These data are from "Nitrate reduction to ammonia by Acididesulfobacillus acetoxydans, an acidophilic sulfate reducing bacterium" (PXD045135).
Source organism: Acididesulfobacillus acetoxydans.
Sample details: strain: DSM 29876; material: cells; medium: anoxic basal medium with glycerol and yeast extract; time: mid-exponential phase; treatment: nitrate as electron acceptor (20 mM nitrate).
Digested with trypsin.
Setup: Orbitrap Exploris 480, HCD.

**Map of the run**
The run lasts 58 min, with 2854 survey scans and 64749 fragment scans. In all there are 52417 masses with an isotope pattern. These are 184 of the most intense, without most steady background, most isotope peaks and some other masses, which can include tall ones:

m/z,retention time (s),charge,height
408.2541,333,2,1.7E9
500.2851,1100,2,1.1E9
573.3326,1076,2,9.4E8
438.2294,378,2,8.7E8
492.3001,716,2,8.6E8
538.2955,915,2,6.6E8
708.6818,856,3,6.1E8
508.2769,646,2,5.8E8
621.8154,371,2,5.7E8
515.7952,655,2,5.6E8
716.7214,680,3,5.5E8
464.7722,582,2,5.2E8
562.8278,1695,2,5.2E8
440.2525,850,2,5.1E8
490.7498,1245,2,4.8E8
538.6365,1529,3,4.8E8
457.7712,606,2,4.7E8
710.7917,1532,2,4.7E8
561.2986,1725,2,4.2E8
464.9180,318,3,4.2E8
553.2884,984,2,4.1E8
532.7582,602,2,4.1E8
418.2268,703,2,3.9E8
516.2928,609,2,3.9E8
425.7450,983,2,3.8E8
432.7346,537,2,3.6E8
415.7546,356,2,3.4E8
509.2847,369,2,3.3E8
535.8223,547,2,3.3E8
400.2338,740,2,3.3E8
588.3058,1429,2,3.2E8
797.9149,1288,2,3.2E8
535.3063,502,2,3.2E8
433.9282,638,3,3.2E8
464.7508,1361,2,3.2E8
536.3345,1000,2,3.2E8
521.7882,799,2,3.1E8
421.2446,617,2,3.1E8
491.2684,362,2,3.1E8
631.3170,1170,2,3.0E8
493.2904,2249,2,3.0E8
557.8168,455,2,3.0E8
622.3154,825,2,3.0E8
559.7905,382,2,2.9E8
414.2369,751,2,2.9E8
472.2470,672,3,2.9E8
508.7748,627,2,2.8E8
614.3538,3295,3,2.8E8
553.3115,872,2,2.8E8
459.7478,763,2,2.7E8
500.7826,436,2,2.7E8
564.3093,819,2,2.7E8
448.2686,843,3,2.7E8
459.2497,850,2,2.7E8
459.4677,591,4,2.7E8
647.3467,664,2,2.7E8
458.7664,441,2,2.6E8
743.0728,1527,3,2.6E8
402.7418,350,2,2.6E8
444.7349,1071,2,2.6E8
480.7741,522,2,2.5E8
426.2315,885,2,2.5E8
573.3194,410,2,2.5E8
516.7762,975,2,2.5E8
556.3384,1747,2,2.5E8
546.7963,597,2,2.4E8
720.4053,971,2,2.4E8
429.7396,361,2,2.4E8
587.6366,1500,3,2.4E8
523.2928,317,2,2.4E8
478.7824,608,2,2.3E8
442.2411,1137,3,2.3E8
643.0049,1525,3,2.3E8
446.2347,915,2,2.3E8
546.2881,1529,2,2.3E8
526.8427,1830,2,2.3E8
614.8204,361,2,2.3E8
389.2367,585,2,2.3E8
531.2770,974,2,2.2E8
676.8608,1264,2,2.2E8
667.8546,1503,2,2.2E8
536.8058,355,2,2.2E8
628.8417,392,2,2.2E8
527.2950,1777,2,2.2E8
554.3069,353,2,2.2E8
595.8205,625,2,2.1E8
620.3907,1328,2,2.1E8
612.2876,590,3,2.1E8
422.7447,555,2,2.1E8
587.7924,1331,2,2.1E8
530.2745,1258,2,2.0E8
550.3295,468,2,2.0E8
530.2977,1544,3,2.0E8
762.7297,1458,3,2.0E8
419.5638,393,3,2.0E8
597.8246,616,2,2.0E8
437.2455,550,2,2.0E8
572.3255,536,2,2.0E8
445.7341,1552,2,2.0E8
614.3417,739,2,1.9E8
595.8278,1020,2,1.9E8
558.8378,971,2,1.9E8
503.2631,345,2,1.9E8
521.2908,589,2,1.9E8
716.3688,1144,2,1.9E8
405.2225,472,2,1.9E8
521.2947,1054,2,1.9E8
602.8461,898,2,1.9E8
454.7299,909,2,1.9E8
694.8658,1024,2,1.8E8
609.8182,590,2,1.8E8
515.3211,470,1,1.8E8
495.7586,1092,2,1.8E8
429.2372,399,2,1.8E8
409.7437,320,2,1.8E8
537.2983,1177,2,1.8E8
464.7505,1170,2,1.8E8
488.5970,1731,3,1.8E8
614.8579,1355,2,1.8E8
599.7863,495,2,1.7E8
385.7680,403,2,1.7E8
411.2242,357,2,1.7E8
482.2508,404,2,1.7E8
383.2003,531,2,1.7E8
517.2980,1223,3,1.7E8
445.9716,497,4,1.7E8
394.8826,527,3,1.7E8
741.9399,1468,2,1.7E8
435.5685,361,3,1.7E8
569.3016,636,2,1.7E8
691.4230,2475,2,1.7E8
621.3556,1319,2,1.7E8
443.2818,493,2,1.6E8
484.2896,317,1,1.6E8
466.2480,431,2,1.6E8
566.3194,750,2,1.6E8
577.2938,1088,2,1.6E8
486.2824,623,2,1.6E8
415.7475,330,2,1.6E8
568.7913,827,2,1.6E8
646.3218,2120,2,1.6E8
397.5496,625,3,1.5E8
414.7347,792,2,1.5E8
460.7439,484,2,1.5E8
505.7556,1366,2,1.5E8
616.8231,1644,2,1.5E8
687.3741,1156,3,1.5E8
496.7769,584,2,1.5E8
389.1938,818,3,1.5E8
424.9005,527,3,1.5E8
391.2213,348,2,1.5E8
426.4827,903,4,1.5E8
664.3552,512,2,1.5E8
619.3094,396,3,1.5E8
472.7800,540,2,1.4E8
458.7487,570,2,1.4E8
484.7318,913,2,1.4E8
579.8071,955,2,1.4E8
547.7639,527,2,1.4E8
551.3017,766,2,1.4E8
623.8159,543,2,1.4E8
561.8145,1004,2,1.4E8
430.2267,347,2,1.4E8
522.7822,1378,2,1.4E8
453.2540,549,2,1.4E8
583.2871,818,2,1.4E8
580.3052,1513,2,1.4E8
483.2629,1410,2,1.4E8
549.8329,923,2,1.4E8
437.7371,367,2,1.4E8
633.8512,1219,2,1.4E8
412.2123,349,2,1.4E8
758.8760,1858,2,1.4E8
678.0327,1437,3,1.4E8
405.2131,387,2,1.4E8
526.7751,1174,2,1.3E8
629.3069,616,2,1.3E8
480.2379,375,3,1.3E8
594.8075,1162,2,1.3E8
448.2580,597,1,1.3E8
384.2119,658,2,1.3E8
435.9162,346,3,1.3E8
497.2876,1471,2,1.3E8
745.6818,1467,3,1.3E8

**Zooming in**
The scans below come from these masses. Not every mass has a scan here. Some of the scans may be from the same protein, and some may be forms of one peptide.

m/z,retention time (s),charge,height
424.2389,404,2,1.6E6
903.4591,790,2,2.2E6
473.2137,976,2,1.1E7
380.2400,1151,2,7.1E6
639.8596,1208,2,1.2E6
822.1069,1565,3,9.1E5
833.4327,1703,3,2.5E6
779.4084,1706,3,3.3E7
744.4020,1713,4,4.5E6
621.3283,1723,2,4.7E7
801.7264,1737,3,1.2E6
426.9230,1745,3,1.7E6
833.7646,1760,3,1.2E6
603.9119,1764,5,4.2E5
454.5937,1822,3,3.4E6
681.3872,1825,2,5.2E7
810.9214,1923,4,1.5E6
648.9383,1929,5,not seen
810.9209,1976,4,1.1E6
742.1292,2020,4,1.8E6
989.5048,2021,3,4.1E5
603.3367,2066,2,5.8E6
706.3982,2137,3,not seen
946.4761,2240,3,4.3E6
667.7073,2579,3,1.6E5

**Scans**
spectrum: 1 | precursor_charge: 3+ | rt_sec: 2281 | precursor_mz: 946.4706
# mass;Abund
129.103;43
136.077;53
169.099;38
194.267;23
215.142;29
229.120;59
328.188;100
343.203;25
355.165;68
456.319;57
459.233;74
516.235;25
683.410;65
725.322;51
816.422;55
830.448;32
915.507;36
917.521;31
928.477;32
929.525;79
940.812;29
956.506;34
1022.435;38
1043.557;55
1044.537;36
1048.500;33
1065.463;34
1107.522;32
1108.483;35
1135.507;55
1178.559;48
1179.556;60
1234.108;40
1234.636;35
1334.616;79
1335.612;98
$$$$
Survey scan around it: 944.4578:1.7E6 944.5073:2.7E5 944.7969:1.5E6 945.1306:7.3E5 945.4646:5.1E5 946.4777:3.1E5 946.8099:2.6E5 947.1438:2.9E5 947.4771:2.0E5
Peak labels:
  129.103 y1-H2O+
  136.077 imm Y
  343.203 y6++
  355.165 b3-NH3+
  456.319 y4+
  816.422 y7+
  915.507 y8+
  1043.557 y9+
  1065.463 b8+
  1178.559 b9+
  1179.556 b9+ isotope
Hits:
1. NKEQDYTWIPAADYVQVMNDPVLK 90%
Protein: Heme-binding protein A (DEACI_0294, A0A8S0W1P5)

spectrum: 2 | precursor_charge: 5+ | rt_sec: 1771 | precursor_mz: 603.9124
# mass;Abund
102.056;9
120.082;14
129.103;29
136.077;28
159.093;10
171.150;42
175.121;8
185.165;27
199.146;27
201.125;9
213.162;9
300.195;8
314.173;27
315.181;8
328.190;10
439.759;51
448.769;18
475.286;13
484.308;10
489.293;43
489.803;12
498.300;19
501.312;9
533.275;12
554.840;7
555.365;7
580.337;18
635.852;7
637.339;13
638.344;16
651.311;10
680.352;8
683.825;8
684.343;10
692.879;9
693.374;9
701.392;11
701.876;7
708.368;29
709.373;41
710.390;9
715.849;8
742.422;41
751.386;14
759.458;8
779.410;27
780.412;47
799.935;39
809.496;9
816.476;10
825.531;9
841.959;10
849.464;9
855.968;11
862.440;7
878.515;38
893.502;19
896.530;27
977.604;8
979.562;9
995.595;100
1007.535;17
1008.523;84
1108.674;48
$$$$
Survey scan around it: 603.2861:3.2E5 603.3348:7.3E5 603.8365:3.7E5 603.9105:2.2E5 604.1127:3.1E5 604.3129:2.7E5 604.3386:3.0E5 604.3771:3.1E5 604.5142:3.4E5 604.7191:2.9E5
Peak labels:
  102.056 imm E
  120.082 imm F
  129.103 y1-H2O+
  136.077 imm Y
  501.312 y4+
  580.337 y10++
  635.852 y11-NH3++
  651.311 b10++
  825.531 y7+
Hits:
1. LQDKVFDYYEEALNQGYNPVKPEKK 60%
Protein: Uncharacterized protein (DEACI_4030, A0A8S0Y0J5), if the peptide is right

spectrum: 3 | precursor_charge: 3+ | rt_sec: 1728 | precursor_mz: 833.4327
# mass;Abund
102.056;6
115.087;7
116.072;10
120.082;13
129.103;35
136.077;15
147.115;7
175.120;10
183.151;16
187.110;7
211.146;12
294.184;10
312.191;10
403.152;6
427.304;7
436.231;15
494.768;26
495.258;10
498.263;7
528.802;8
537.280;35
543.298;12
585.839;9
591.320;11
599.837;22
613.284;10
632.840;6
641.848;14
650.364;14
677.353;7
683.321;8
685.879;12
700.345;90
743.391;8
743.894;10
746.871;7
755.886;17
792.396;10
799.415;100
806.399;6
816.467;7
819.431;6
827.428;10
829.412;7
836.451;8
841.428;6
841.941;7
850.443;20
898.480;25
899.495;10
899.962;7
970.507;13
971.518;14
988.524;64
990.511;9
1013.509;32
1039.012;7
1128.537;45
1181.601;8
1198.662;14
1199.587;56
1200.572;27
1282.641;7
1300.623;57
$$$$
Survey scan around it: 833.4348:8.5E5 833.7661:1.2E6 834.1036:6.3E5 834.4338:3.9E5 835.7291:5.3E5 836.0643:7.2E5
Peak labels:
  120.082 imm F
  136.077 imm Y
  175.120 y1+
  183.151 PL-CO internal
  211.146 PL internal
  294.184 PLT-H2O internal
  312.191 PLT internal
  427.304 b4+
  436.231 y3+
  494.768 b9++
  537.280 y4+
  543.298 b10++
  591.320 b11-NH3++
  599.837 b11++
  613.284 PLTADD internal
  641.848 b12-NH3++
  650.364 b12++
  683.321 y5-NH3+
  685.879 b13++
  700.345 y5+
  743.391 b14++
  743.894 b14++ isotope
  746.871 y13-H2O++
  755.886 y13++
  792.396 b15-NH3++
  799.415 y6+
  816.467 b7+
  827.428 p-H2O+++
  841.428 b16-H2O++
  850.443 b16++
  898.480 y7+
  970.507 b9-H2O+
  971.518 b9-H2O+ isotope
  988.524 b9+
  1013.509 y8+
  1128.537 y9+
  1198.662 b11+
  1199.587 y10+
  1300.623 y11+
Hits:
1. KGIKFQNGDPLTADDVVYTFNR 99%
Protein: Heme-binding protein A (DEACI_0294, A0A8S0W1P5)

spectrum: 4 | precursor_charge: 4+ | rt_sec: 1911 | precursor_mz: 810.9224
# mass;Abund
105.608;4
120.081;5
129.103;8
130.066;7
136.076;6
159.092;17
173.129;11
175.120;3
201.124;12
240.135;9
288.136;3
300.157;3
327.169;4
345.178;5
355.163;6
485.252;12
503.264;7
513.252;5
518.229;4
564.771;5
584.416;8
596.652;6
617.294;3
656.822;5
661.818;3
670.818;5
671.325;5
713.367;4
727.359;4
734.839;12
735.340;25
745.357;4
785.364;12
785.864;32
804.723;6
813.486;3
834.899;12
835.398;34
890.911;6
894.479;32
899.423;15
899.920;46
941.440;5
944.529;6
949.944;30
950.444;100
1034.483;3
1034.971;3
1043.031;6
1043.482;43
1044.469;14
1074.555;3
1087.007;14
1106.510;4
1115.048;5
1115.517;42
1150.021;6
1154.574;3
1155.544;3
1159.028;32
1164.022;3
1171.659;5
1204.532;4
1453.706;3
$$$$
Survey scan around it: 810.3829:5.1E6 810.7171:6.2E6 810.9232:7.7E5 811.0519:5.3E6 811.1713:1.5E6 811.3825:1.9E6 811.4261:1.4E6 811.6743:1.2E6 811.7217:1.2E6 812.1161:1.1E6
Peak labels:
  120.081 imm F
  129.103 y1-H2O+
  136.076 imm Y
  159.092 imm W
  584.416 y5+
  596.652 y16+++
  661.818 b10-H2O++
  670.818 b10++
  671.325 b10++ isotope
  727.359 b11++
  813.486 y7+
  894.479 y16++
  944.529 y8+
  1171.659 y10+
  1453.706 b11+
Hits:
1. FKNKEQDYTWIPAADYVQVMNDPVLKK 60%
Protein: Heme-binding protein A (DEACI_0294, A0A8S0W1P5), if the peptide is right

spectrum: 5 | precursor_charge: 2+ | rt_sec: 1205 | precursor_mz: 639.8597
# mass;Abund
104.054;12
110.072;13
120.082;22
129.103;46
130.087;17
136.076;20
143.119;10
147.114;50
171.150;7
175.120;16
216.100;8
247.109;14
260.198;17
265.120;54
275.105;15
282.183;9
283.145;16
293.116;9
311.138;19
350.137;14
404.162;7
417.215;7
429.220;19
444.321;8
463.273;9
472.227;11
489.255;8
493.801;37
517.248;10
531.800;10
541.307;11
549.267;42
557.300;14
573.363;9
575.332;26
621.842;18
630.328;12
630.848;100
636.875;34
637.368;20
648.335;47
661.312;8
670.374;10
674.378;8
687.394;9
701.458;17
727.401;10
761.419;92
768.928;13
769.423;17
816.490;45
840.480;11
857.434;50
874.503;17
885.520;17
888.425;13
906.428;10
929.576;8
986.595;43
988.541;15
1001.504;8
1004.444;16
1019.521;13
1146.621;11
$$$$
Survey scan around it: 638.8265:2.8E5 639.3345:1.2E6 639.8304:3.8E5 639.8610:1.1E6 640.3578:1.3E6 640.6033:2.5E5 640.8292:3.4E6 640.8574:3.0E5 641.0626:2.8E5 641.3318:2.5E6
Peak labels:
  129.103 y1-H2O+
  130.087 y1-NH3+
  136.076 imm Y
  147.114 y1+
  260.198 y2+
  265.120 a2+
  275.105 b2-H2O+
  293.116 b2+
  350.137 b3+
  444.321 y4+
  493.801 y9++
  573.363 y5+
  575.332 y10++
  630.848 p-H2O++
  701.458 y6+
  816.490 y7+
  888.425 b8-H2O+
  906.428 b8+
  929.576 y8+
  986.595 y9+
  1001.504 b9-H2O+
  1019.521 b9+
Hits:
1. EYGIDKEALLK 90%
Protein: Heme-binding protein A (DEACI_0294, A0A8S0W1P5)

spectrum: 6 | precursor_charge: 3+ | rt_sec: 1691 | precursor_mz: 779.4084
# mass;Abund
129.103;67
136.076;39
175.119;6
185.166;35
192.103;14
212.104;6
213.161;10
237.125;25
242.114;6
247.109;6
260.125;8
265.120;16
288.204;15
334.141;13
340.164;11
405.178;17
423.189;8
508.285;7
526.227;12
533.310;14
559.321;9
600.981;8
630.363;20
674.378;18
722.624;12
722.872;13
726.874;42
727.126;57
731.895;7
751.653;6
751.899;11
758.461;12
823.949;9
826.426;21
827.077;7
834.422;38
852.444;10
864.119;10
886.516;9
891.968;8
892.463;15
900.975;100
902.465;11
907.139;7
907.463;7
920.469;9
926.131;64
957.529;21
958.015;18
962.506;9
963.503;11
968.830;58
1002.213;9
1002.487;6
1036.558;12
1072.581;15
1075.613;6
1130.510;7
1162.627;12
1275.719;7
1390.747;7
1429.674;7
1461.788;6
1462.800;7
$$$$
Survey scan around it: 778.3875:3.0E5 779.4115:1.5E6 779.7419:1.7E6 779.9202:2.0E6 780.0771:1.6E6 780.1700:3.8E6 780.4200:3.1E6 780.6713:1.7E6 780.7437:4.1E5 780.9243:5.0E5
Peak labels:
  129.103 y1-H2O+
  136.076 imm Y
  237.125 a2+
  242.114 TSA-H2O internal
  247.109 b2-H2O+
  260.125 TSA internal
  265.120 b2+
  334.141 b3-H2O+
  340.164 PNQ internal
  405.178 b4-H2O+
  423.189 b4+
  526.227 PNQAD internal
  722.872 y14-NH3++
  751.899 b14++
  834.422 y8+
  852.444 y16++
  891.968 y17-H2O++
  892.463 y17-NH3++
  900.975 y17++
  957.529 y18++
  962.506 y9+
  963.503 y9+ isotope
  1036.558 y20++
  1075.613 y10+
  1162.627 y11+
  1275.719 y12+
  1390.747 y13+
  1461.788 y14+
  1462.800 y14+ isotope
Hits:
1. YTSALPNQADLSLKPMGTGPFK 99%
Protein: Heme-binding protein A (DEACI_0294, A0A8S0W1P5)

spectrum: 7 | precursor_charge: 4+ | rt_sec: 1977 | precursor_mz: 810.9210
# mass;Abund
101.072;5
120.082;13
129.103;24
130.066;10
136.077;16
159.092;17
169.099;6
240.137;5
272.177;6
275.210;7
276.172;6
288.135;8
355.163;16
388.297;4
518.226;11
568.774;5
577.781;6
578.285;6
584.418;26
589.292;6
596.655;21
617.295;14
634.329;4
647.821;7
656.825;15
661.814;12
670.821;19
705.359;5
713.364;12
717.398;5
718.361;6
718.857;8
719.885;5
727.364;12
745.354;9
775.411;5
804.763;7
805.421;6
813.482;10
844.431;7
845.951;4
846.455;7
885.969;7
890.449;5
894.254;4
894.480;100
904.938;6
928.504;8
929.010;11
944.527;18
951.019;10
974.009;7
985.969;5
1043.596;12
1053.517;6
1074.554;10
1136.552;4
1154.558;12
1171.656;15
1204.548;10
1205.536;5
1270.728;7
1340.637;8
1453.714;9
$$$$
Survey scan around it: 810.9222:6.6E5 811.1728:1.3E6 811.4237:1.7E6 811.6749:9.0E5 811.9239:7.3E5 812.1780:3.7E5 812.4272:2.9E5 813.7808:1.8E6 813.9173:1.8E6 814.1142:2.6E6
Peak labels:
  101.072 imm Q
  120.082 imm F
  129.103 y1-H2O+
  136.077 imm Y
  159.092 imm W
  169.099 PA internal
  240.137 PAA internal
  275.210 y2+
  276.172 b2+
  288.135 TW internal
  355.163 PAAD internal
  388.297 y3+
  518.226 PAADY internal
  568.774 b9-H2O++
  577.781 b9++
  578.285 b9++ isotope
  584.418 y5+
  596.655 y16+++
  617.295 PAADYV internal
  661.814 b10-H2O++
  670.821 b10++
  717.398 y12++
  718.361 b11-H2O++
  718.857 b11-NH3++
  727.364 b11++
  775.411 b6+
  813.482 y7+
  845.951 y15++
  846.455 y15++ isotope
  885.969 y16-NH3++
  890.449 b7+
  894.480 y16++
  944.527 y8+
  951.019 y17++
  985.969 b16++
  1043.596 y9+
  1053.517 b8+
  1136.552 b9-H2O+
  1154.558 b9+
  1171.656 y10+
  1270.728 y11+
  1340.637 b10+
  1453.714 b11+
Hits:
1. FKNKEQDYTWIPAADYVQVMNDPVLKK 99%
Protein: Heme-binding protein A (DEACI_0294, A0A8S0W1P5)

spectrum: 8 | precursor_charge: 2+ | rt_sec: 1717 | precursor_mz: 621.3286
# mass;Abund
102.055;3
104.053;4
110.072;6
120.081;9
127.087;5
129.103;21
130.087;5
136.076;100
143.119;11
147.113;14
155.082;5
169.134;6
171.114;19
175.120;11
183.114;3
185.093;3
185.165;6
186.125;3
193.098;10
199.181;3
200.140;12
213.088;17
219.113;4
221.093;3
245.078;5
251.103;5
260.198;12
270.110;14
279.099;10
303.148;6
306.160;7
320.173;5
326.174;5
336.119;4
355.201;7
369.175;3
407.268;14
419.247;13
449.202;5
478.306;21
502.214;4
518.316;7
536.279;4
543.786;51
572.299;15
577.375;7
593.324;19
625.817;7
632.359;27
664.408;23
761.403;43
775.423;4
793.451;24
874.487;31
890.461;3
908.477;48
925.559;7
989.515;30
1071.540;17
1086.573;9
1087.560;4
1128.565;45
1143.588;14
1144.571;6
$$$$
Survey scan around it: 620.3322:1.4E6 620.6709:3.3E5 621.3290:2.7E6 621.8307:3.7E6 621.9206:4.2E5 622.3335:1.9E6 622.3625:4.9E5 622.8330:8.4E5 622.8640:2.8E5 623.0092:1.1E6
Peak labels:
  102.055 imm E
  120.081 imm F
  129.103 y1-H2O+
  130.087 y1-NH3+
  136.076 imm Y
  143.119 a2+
  147.113 y1+
  171.114 b2+
  193.098 GY-CO internal
  219.113 AF internal
  221.093 GY internal
  245.078 DE internal
  251.103 YD-CO internal
  260.198 y2+
  279.099 YD internal
  336.119 GYD internal
  407.268 y3+
  449.202 b4+
  478.306 y4+
  536.279 y9++
  577.375 y5+
  664.408 y6+
  793.451 y7+
  890.461 y8-H2O+
  908.477 y8+
  1071.540 y9+
  1128.565 y10+
Hits:
1. LGYDESVAFLK 99%
Protein: Heme-binding protein A (DEACI_0294, A0A8S0W1P5)
Apparently also in the isolation window: VGPDLENVIMR, charge 2, m/z 621.83; its peaks: y1+ 175.120, y2+ 306.160, y3+ 419.247, y4+ 518.316, y5+ 632.359, y6+ 761.403, y7+ 874.487, y8+ 989.515, y9+ 1086.573, y10+ 1143.588

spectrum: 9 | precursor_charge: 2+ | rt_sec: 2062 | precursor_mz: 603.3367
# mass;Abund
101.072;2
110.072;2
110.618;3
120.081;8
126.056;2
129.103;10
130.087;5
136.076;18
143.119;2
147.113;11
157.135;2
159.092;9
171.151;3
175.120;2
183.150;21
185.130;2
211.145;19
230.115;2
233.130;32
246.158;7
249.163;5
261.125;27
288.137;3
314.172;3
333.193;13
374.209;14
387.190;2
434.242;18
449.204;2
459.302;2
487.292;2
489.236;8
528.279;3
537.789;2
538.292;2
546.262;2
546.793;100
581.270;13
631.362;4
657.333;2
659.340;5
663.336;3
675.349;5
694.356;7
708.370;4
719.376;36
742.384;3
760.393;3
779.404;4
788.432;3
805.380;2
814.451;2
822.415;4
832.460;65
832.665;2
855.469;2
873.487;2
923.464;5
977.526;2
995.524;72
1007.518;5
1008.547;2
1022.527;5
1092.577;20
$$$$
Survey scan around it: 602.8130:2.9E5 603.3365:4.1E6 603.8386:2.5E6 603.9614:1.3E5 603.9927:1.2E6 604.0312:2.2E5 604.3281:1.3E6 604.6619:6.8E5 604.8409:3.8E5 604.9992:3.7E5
Peak labels:
  129.103 y1-H2O+
  130.087 y1-NH3+
  136.076 imm Y
  147.113 y1+
  159.092 imm W
  183.150 a2+
  211.145 b2+
  233.130 PY-CO internal
  261.125 PY internal
  288.137 TW internal
  333.193 y2+
  374.209 b3+
  387.190 DGIT internal
  434.242 y3+
  449.204 YLDG internal
  459.302 a4+
  487.292 b4+
  489.236 PYLD internal
  537.789 y9-H2O++
  538.292 y9-H2O++ isotope
  546.262 PYLDG internal
  546.793 y9++
  659.340 b6+
  719.376 y6+
  814.451 y7-H2O+
  832.460 y7+
  855.469 b8-H2O+
  995.524 y8+
  1092.577 y9+
Hits:
1. LPYLDGITWK 99%
Protein: Heme-binding protein A (DEACI_0294, A0A8S0W1P5)
Apparently also in the isolation window: IASGAQFIVTQLGYDAR, charge 3, m/z 603.99; its peaks: y1+ 175.120, b2+ 185.130, y2+ 246.158, b6+ 528.279, y5+ 581.270, b7+ 675.349, y6+ 694.356, b8+ 788.432, y7+ 822.415, y8+ 923.464, y9+ 1022.527

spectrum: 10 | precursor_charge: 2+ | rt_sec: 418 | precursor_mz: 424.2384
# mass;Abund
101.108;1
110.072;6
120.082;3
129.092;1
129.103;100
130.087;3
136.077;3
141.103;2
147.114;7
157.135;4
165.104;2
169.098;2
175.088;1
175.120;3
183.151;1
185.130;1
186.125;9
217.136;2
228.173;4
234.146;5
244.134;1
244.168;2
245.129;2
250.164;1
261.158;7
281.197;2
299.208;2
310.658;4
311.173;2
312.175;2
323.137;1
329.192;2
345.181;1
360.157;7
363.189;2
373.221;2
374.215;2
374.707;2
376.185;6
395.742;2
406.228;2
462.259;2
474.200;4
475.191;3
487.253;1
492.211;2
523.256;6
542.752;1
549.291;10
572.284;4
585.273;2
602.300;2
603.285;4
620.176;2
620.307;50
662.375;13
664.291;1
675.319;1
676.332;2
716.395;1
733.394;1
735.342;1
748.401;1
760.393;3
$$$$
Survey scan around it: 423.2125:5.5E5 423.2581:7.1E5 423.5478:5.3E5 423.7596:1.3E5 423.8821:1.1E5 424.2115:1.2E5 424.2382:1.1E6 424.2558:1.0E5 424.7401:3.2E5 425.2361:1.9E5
Peak labels:
  101.108 imm K
  120.082 imm F
  129.103 y1-H2O+
  130.087 y1-NH3+
  147.114 y1+
  228.173 b2+
  244.134 y2-NH3+
  261.158 y2+
  310.658 y5++
  360.157 PFD internal
  374.707 y6++
  376.185 y3+
  474.200 PFDN internal
  523.256 y4+
  602.300 y5-H2O+
  603.285 y5-NH3+
  620.307 y5+
  748.401 y6+
Hits:
1. VKPFDNK 99%
Protein: Heme-binding protein A (DEACI_0294, A0A8S0W1P5)
Apparently also in the isolation window: GKISVESK, charge 2, m/z 424.25; its peaks: b2+ 186.125, y2+ 234.146, b3+ 299.208, y3+ 363.189, y4+ 462.259, y5+ 549.291, y6+ 662.375

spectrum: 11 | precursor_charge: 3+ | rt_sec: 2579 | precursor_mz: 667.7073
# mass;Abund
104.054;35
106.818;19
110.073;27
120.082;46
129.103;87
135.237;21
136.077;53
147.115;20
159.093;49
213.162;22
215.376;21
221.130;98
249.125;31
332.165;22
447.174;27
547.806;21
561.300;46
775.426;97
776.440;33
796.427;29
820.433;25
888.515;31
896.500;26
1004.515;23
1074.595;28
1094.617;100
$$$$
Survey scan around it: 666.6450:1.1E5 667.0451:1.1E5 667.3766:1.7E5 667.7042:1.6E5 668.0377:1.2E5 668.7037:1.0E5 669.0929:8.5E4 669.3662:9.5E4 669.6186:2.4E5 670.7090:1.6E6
Peak labels:
  104.054 imm M
  120.082 imm F
  129.103 y1-H2O+
  136.077 imm Y
  147.115 y1+
  221.130 a2+
  249.125 b2+
  332.165 M[Oxidation]AL internal
  547.806 y9++
  820.433 y14++
  1004.515 b9+
  1094.617 y9+
Hits:
1. TFLDVM[Oxidation]ALPYAFILDKK 35%
Protein: Heme-binding protein A (DEACI_0294, A0A8S0W1P5), if the peptide is right

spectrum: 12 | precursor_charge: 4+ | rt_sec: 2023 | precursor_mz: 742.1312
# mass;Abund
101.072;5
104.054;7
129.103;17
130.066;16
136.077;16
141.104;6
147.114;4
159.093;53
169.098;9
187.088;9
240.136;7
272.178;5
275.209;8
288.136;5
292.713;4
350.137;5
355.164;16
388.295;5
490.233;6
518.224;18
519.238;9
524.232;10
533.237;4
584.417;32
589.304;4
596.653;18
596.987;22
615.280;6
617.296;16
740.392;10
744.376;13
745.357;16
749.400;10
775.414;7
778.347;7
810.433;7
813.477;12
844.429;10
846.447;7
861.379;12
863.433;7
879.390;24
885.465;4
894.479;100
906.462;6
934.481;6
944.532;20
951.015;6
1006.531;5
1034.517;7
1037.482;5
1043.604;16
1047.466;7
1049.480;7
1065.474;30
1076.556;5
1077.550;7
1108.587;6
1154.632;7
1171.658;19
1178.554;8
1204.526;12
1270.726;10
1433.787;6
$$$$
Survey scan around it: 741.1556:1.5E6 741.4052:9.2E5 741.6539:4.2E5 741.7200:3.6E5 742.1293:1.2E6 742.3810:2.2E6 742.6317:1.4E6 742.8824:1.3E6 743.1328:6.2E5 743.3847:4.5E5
Relative to scan 1, this peptide measures about 128.11 Da heavier. Recurring here: that scan's b8+ and b9+. Shifted by that mass: that scan's y4+ to 584.417 (y5+ here), y7+ to 944.532 (y8+ here), y8+ to 1043.604 (y9+ here), y9+ to 1171.658 (y10+ here).
Peak labels:
  101.072 imm Q
  104.054 imm M
  129.103 y1-H2O+
  136.077 imm Y
  141.104 PA-CO internal
  147.114 y1+
  159.093 imm W
  169.098 PA internal
  240.136 PAA internal
  275.209 y2+
  288.136 TW internal
  292.713 y5++
  350.137 ADY internal
  355.164 b3-NH3+
  388.295 y3+
  518.224 PAADY internal
  524.232 b8-H2O++
  533.237 b8++
  584.417 y5+
  596.653 y16+++
  596.987 y16+++ isotope
  615.280 b5+
  617.296 PAADYV internal
  778.347 b6+
  810.433 y14++
  813.477 y7+
  861.379 b7-H2O+
  879.390 b7+
  885.465 y16-H2O++
  894.479 y16++
  944.532 y8+
  951.015 y17++
  1037.482 a8+
  1043.604 y9+
  1047.466 b8-H2O+
  1065.474 b8+
  1154.632 y10-NH3+
  1171.658 y10+
  1178.554 b9+
  1270.726 y11+
  1433.787 y12+
Hits:
1. NKEQDYTWIPAADYVQVMNDPVLKK 99%
Protein: Heme-binding protein A (DEACI_0294, A0A8S0W1P5)

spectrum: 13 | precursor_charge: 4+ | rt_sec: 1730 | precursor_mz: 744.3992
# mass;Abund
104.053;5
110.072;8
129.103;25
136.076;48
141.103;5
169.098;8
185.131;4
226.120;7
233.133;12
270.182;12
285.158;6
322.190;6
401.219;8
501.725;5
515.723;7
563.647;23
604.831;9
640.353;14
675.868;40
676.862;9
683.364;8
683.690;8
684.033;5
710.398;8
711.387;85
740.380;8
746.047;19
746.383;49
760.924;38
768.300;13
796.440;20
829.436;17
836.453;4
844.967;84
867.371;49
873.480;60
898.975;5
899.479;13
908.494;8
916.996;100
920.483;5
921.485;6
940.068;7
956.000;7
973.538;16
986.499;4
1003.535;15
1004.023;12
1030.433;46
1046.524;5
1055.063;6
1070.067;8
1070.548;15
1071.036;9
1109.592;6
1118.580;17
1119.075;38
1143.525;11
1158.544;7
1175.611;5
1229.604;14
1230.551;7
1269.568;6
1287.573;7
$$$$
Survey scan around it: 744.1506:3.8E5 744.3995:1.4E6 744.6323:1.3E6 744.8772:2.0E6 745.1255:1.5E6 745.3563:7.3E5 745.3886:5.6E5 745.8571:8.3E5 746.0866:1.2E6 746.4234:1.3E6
Peak labels: none made
Hits: unknown

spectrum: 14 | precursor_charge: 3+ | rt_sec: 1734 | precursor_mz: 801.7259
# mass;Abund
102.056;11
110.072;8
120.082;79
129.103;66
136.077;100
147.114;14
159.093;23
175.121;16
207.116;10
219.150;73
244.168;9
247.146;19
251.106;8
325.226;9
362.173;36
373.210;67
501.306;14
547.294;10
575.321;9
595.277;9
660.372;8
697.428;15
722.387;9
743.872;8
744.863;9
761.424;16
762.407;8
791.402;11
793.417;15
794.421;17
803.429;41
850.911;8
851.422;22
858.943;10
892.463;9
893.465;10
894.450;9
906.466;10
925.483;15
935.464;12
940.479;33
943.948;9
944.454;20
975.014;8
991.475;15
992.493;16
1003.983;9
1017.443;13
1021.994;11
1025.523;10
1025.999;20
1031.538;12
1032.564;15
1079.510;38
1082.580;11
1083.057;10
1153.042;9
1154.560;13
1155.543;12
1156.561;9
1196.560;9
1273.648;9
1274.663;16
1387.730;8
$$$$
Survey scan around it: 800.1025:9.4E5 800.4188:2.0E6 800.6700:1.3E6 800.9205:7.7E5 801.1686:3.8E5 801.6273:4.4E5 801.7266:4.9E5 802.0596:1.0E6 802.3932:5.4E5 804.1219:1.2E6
Peak labels:
  102.056 imm E
  120.082 imm F
  129.103 y1-H2O+
  136.077 imm Y
  147.114 y1+
  219.150 a2+
  247.146 b2+
  325.226 PVK internal
  362.173 b3+
  373.210 y3+
  501.306 y4+
  697.428 y6+
  1273.648 y11+
Hits:
1. VFDYYEEALNQGYNPVKPEK 90%
Protein: Uncharacterized protein (DEACI_4030, A0A8S0Y0J5)

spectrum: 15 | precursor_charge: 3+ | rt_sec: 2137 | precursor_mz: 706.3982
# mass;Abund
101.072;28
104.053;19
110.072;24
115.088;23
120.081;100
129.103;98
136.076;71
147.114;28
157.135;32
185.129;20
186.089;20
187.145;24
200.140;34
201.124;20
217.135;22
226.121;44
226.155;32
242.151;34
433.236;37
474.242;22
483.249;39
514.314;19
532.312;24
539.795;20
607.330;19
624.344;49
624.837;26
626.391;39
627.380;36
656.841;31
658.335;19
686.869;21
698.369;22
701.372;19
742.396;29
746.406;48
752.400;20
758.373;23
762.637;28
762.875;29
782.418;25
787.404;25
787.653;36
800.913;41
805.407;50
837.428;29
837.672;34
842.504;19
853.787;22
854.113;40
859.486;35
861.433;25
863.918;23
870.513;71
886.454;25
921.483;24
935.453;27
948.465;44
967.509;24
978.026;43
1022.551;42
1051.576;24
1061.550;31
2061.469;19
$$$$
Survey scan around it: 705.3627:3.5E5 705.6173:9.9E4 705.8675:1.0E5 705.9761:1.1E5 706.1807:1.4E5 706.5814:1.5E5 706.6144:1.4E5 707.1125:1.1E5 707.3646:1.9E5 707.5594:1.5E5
Peak labels:
  101.072 imm Q
  120.081 imm F
  129.103 y1-H2O+
  136.076 imm Y
  147.114 y1+
  433.236 y4+
  532.312 y5+
  539.795 b10-NH3++
  624.344 y11++
  626.391 b6+
  746.406 y7+
  859.486 y8+
  870.513 b8+
  1022.551 y9+
Hits:
1. VKLDAVPFPQYLDVVTQGK 90%
Protein: Heme-binding protein A (DEACI_0294, A0A8S0W1P5)

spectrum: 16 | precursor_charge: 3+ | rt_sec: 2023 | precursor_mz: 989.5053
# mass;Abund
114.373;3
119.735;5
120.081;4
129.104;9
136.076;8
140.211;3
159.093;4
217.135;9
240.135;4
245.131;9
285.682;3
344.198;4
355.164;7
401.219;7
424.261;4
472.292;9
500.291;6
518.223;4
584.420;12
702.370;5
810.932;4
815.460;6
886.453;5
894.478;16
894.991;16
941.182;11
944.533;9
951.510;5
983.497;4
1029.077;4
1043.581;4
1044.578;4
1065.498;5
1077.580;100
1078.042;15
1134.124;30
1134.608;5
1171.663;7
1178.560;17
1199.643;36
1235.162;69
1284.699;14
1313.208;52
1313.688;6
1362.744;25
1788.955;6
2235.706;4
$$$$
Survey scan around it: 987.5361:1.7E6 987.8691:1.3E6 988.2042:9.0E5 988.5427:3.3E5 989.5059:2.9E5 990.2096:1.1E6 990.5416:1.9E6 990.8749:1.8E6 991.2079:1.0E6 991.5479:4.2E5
Peak labels:
  129.104 y1-H2O+
  136.076 imm Y
  159.093 imm W
  344.198 a3+
  355.164 b3-NH3+
  584.420 y5+
  894.478 y16++
  944.533 y8+
  983.497 p-NH3+++
  1171.663 y10+
  1178.560 b9+
Hits:
1. NKEQDYTWIPAADYVQVMNDPVLKK with an M+1 precursor 60%
Protein: Heme-binding protein A (DEACI_0294, A0A8S0W1P5), if the peptide is right

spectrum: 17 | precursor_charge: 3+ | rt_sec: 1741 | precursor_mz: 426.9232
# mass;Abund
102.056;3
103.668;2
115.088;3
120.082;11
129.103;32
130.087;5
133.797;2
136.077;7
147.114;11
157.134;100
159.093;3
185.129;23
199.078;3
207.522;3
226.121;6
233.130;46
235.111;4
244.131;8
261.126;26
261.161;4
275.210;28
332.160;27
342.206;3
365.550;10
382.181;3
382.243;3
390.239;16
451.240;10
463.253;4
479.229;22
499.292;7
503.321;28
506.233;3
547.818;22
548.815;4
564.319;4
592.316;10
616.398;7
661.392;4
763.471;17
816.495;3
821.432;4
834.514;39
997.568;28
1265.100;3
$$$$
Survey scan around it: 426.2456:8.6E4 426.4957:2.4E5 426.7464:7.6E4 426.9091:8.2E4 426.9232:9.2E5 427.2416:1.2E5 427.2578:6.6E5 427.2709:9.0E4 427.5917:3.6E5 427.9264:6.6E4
Peak labels:
  120.082 imm F
  129.103 y1-H2O+
  130.087 y1-NH3+
  136.077 imm Y
  147.114 y1+
  157.134 a2+
  185.129 b2+
  233.130 PY-CO internal
  235.111 YA internal
  244.131 DK internal
  261.126 PY internal
  261.161 FI internal
  275.210 y2+
  332.160 PYA internal
  342.206 ILD internal
  365.550 y9+++
  382.181 YAF internal
  382.243 y6++
  390.239 y3+
  479.229 PYAF internal
  499.292 y8++
  503.321 y4+
  547.818 y9++
  592.316 PYAFI internal
  616.398 y5+
  763.471 y6+
  816.495 y7-H2O+
  834.514 y7+
  997.568 y8+
Hits:
1. ALPYAFILDKK 99%
Protein: Heme-binding protein A (DEACI_0294, A0A8S0W1P5)

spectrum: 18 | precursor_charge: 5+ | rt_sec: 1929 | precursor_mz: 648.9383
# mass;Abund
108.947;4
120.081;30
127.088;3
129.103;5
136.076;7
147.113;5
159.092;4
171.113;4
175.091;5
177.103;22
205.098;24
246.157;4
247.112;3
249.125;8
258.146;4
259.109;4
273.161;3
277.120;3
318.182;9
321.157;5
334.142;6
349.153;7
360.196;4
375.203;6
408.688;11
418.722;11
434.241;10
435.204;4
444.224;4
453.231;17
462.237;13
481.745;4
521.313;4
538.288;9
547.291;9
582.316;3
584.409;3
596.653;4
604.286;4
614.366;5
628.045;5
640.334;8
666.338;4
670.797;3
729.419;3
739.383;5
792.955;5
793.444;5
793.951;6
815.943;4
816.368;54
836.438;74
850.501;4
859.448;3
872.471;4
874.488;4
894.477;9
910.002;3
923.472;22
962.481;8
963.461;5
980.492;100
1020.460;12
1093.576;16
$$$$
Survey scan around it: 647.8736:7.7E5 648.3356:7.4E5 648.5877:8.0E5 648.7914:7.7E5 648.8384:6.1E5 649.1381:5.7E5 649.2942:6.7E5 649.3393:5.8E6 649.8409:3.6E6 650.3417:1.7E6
The same neutral mass as scan 7, at another charge. Shared peaks include scan 7's y5+, y16++ and y16+++.
Peak labels:
  120.081 imm F
  129.103 y1-H2O+
  136.076 imm Y
  147.113 y1+
  159.092 imm W
  584.409 y5+
  596.653 y16+++
  894.477 y16++
Hits:
1. FKNKEQDYTWIPAADYVQVMNDPVLKK 60%
Protein: Heme-binding protein A (DEACI_0294, A0A8S0W1P5), if the peptide is right
Apparently also in the isolation window: EFGFPDEWNR, charge 2, m/z 648.79; its peaks: b2+ 277.120, b3+ 334.142, y4+ 604.286, y6+ 816.368, y8+ 1020.460

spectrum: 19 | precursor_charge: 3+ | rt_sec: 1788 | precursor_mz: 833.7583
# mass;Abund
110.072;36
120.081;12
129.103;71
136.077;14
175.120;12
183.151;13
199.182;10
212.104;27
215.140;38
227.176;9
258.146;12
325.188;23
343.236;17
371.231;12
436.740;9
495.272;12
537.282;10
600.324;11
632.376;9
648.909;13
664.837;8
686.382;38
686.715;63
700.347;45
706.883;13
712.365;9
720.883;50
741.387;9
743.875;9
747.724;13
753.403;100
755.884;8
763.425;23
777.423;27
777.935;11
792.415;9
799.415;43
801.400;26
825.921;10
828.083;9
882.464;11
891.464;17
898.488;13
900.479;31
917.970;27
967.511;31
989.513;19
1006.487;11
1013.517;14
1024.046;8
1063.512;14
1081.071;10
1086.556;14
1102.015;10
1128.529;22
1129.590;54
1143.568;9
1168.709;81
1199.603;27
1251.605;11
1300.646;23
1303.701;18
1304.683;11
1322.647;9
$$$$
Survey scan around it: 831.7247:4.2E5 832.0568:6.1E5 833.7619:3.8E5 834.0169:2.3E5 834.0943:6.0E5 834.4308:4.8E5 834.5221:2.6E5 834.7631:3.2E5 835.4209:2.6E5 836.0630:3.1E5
Against scan 3, the neutral mass is about 0.98 Da heavier. The peaks in common include scan 3's y4+, y5+, y6+, y7+, y8+, y9+, y11+ and y13++. Moved by the same mass, divided by the ion's charge: scan 3's b9+ to 989.513, b11++ to 600.324, b13++ to 686.382, b14++ to 743.875.
Peak labels:
  120.081 imm F
  136.077 imm Y
  175.120 y1+
  537.282 y4+
  600.324 b11++
  686.382 b13++
  700.347 y5+
  743.875 b14++
  755.884 y13++
  799.415 y6+
  801.400 b15++
  828.083 p-NH3+++
  891.464 b17-H2O++
  898.488 y7+
  900.479 b17++
  989.513 b9+
  1013.517 y8+
  1086.556 b10+
  1128.529 y9+
  1300.646 y11+
Hits:
1. KGIKFQN[Deamidated]GDPLTADDVVYTFNR 80%
2. KGIKFQ[Deamidated]NGDPLTADDVVYTFNR 10%
Protein: Heme-binding protein A (DEACI_0294, A0A8S0W1P5)

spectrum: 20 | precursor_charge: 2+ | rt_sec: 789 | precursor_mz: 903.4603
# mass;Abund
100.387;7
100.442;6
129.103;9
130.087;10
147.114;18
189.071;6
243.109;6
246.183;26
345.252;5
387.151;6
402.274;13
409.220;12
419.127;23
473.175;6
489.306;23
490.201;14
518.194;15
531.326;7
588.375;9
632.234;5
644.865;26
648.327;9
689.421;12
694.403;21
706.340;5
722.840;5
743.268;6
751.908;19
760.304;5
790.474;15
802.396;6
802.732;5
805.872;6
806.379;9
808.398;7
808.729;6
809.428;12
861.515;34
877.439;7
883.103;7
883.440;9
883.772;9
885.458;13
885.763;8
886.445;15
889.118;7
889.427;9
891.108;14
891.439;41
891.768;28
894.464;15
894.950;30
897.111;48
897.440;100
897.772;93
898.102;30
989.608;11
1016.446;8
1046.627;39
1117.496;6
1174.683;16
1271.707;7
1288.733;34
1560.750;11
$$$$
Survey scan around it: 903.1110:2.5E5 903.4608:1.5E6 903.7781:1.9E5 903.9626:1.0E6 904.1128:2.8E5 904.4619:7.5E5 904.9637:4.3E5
Peak labels:
  129.103 y1-H2O+
  130.087 y1-NH3+
  147.114 y1+
  189.071 b2+
  243.109 NQ internal
  246.183 y2+
  345.252 y3+
  402.274 y4+
  419.127 b4+
  489.306 y5+
  490.201 a5+
  518.194 b5+
  588.375 y6+
  632.234 b6+
  644.865 y13++
  689.421 y7+
  694.403 y14++
  743.268 b7-NH3+
  751.908 y15++
  760.304 b7+
  790.474 y8+
  809.428 y16++
  861.515 y9+
  894.464 p-H2O++
  894.950 p-NH3++
  989.608 y10+
  1016.446 b10+
  1046.627 y11+
  1117.496 b11+
  1174.683 y12+
  1271.707 y13-NH3+
  1288.733 y13+
  1560.750 b16+
Hits:
1. GMDDVNQGKATTVSGVVK 99%
Protein: Heme-binding protein A (DEACI_0294, A0A8S0W1P5)

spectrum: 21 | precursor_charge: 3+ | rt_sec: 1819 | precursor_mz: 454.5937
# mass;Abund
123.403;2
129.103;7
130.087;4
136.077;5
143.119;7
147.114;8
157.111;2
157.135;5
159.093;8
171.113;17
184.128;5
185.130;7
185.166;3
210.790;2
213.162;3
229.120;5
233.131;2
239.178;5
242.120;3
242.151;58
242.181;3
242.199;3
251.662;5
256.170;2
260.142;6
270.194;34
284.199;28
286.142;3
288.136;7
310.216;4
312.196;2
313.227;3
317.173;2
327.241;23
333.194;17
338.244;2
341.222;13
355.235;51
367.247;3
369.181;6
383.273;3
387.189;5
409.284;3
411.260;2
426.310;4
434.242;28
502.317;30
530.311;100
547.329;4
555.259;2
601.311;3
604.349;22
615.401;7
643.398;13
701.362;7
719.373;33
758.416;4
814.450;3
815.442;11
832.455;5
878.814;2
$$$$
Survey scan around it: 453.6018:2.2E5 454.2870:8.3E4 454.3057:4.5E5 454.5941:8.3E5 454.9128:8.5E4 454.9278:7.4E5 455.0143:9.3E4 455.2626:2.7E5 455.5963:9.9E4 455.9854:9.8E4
Relative to scan 9, this peptide measures about 156.10 Da heavier. The peaks in common include that scan's y1+, y2+, y3+, y6+ and y7+. Shifted by that mass: scan 9's b2+ to 367.247 (b3+ here), b3+ to 530.311 (b4+ here), b4+ to 643.398 (b5+ here), b6+ to 815.442 (b7+ here).
Peak labels:
  129.103 y1-H2O+
  130.087 y1-NH3+
  136.077 imm Y
  143.119 GI-CO internal
  147.114 y1+
  159.093 imm W
  171.113 GI internal
  184.128 b3++
  229.120 LD internal
  242.199 a2+
  260.142 TW-CO internal
  270.194 b2+
  286.142 LDG internal
  288.136 TW internal
  333.194 y2+
  367.247 b3+
  387.189 DGIT internal
  434.242 y3+
  502.317 a4+
  530.311 b4+
  547.329 y4+
  604.349 y5+
  615.401 a5+
  643.398 b5+
  701.362 y6-H2O+
  719.373 y6+
  814.450 y7-H2O+
  815.442 b7+
  832.455 y7+
Hits:
1. RLPYLDGITWK 99%
Protein: Heme-binding protein A (DEACI_0294, A0A8S0W1P5)

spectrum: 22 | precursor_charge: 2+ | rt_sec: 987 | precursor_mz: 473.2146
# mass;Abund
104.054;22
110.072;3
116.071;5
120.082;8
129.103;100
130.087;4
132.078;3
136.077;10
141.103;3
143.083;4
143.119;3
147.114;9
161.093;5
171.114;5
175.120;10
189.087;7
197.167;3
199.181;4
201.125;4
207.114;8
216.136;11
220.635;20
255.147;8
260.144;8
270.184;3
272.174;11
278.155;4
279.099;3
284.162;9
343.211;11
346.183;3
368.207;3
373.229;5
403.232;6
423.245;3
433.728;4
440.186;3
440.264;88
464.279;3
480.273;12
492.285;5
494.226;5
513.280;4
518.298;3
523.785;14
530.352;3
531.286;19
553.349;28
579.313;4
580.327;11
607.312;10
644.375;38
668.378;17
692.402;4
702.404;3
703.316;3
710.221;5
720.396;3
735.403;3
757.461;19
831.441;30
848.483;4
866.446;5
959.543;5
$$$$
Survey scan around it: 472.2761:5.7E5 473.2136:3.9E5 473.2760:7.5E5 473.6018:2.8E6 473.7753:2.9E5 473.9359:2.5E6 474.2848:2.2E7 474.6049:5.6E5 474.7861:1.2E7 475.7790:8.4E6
Peak labels:
  104.054 imm M
  120.082 imm F
  129.103 y1-H2O+
  130.087 y1-NH3+
  136.077 imm Y
  147.114 y1+
  278.155 y2+
  703.316 y5+
Hits:
1. NQDYFMK 90%
Protein: Heme-binding protein A (DEACI_0294, A0A8S0W1P5)
Apparently also in the isolation window: MKISKYDLPAPR, charge 3, m/z 473.60; its peaks: y1+ 175.120, b2+ 260.144, y2+ 272.174, y3+ 343.211, b3+ 373.229, y4+ 440.264, y5+ 553.349, y7+ 831.441, b7+ 866.446

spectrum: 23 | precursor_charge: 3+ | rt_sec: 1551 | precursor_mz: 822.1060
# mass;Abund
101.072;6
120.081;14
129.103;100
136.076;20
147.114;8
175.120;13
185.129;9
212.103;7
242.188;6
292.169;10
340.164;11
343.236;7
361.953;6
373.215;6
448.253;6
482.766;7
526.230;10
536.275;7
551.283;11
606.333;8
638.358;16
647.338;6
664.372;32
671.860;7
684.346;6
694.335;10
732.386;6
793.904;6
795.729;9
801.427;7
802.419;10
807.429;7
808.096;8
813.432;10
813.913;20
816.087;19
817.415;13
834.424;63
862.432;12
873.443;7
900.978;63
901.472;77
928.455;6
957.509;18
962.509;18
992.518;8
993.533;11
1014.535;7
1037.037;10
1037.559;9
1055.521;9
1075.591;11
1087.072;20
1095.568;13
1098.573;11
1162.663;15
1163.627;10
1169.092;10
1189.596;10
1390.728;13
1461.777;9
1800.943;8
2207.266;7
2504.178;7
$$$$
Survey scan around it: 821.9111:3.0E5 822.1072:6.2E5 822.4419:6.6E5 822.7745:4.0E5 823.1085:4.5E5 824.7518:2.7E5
Compared with scan 6, the neutral mass is about 128.09 Da heavier. Recurring here: scan 6's y8+, y9+, y10+, y13+, y14+, y17++ and y18++. Moved by the same mass: that scan's b4+ to 551.283 (b5+ here).
Peak labels:
  101.072 imm Q
  120.081 imm F
  129.103 y1-H2O+
  136.076 imm Y
  147.114 y1+
  185.129 AL internal
  212.103 PN internal
  242.188 LK internal
  292.169 b2+
  340.164 PNQ internal
  448.253 y4+
  526.230 PNQAD internal
  551.283 b5+
  606.333 y6+
  638.358 y12++
  647.338 b6-NH3+
  664.372 b6+
  807.429 b15-NH3++
  816.087 p-H2O+++
  834.424 y8+
  900.978 y17++
  901.472 y17++ isotope
  957.509 y18++
  962.509 y9+
  1075.591 y10+
  1087.072 y21++
  1189.596 b11+
  1390.728 y13+
  1461.777 y14+
  1800.943 y17+
Hits:
1. KYTSALPNQADLSLKPMGTGPFK 99%
Protein: Heme-binding protein A (DEACI_0294, A0A8S0W1P5)

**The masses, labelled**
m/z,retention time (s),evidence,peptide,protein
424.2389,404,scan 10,VKPFDNK,Heme-binding protein A (A0A8S0W1P5)
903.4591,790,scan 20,GMDDVNQGKATTVSGVVK,Heme-binding protein A (A0A8S0W1P5)
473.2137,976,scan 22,NQDYFMK,Heme-binding protein A (A0A8S0W1P5)
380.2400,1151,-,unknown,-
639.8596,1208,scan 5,EYGIDKEALLK,Heme-binding protein A (A0A8S0W1P5)
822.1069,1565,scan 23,KYTSALPNQADLSLKPMGTGPFK,Heme-binding protein A (A0A8S0W1P5)
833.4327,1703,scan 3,KGIKFQNGDPLTADDVVYTFNR,Heme-binding protein A (A0A8S0W1P5)
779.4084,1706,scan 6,YTSALPNQADLSLKPMGTGPFK,Heme-binding protein A (A0A8S0W1P5)
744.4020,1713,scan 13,unknown,-
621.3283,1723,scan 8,LGYDESVAFLK,Heme-binding protein A (A0A8S0W1P5)
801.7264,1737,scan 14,VFDYYEEALNQGYNPVKPEK,Uncharacterized protein (A0A8S0Y0J5)
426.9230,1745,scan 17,ALPYAFILDKK,Heme-binding protein A (A0A8S0W1P5)
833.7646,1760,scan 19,KGIKFQN[Deamidated]GDPLTADDVVYTFNR (site uncertain),Heme-binding protein A (A0A8S0W1P5)
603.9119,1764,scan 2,LQDKVFDYYEEALNQGYNPVKPEKK (uncertain),"Uncharacterized protein (A0A8S0Y0J5), if the peptide is right"
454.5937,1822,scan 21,RLPYLDGITWK,Heme-binding protein A (A0A8S0W1P5)
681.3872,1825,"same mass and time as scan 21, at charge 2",RLPYLDGITWK,Heme-binding protein A (A0A8S0W1P5)
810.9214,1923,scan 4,FKNKEQDYTWIPAADYVQVMNDPVLKK (uncertain),"Heme-binding protein A (A0A8S0W1P5), if the peptide is right"
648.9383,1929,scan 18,FKNKEQDYTWIPAADYVQVMNDPVLKK (uncertain),"Heme-binding protein A (A0A8S0W1P5), if the peptide is right"
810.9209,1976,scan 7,FKNKEQDYTWIPAADYVQVMNDPVLKK,Heme-binding protein A (A0A8S0W1P5)
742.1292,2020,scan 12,NKEQDYTWIPAADYVQVMNDPVLKK,Heme-binding protein A (A0A8S0W1P5)
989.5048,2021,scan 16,NKEQDYTWIPAADYVQVMNDPVLKK with an M+1 precursor (uncertain),"Heme-binding protein A (A0A8S0W1P5), if the peptide is right"
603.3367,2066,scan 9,LPYLDGITWK,Heme-binding protein A (A0A8S0W1P5)
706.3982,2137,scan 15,VKLDAVPFPQYLDVVTQGK,Heme-binding protein A (A0A8S0W1P5)
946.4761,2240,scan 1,NKEQDYTWIPAADYVQVMNDPVLK,Heme-binding protein A (A0A8S0W1P5)
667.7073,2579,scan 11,TFLDVM[Oxidation]ALPYAFILDKK (only a guess),"Heme-binding protein A (A0A8S0W1P5), if the peptide is right"

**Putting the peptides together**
- Scans 1, 3, 5, 6, 7, 8, 9, 10, 12, 15, 17, 19, 20, 21, 22 and 23: 15 peptides of Heme-binding protein A (DEACI_0294, A0A8S0W1P5). These scans cover residues 130-151, 170-187, 209-241, 256-262, 268-316, 335-341, 348-358 and 437-455 of its 574 residues. Scans 4, 11, 16 and 18 may belong here too.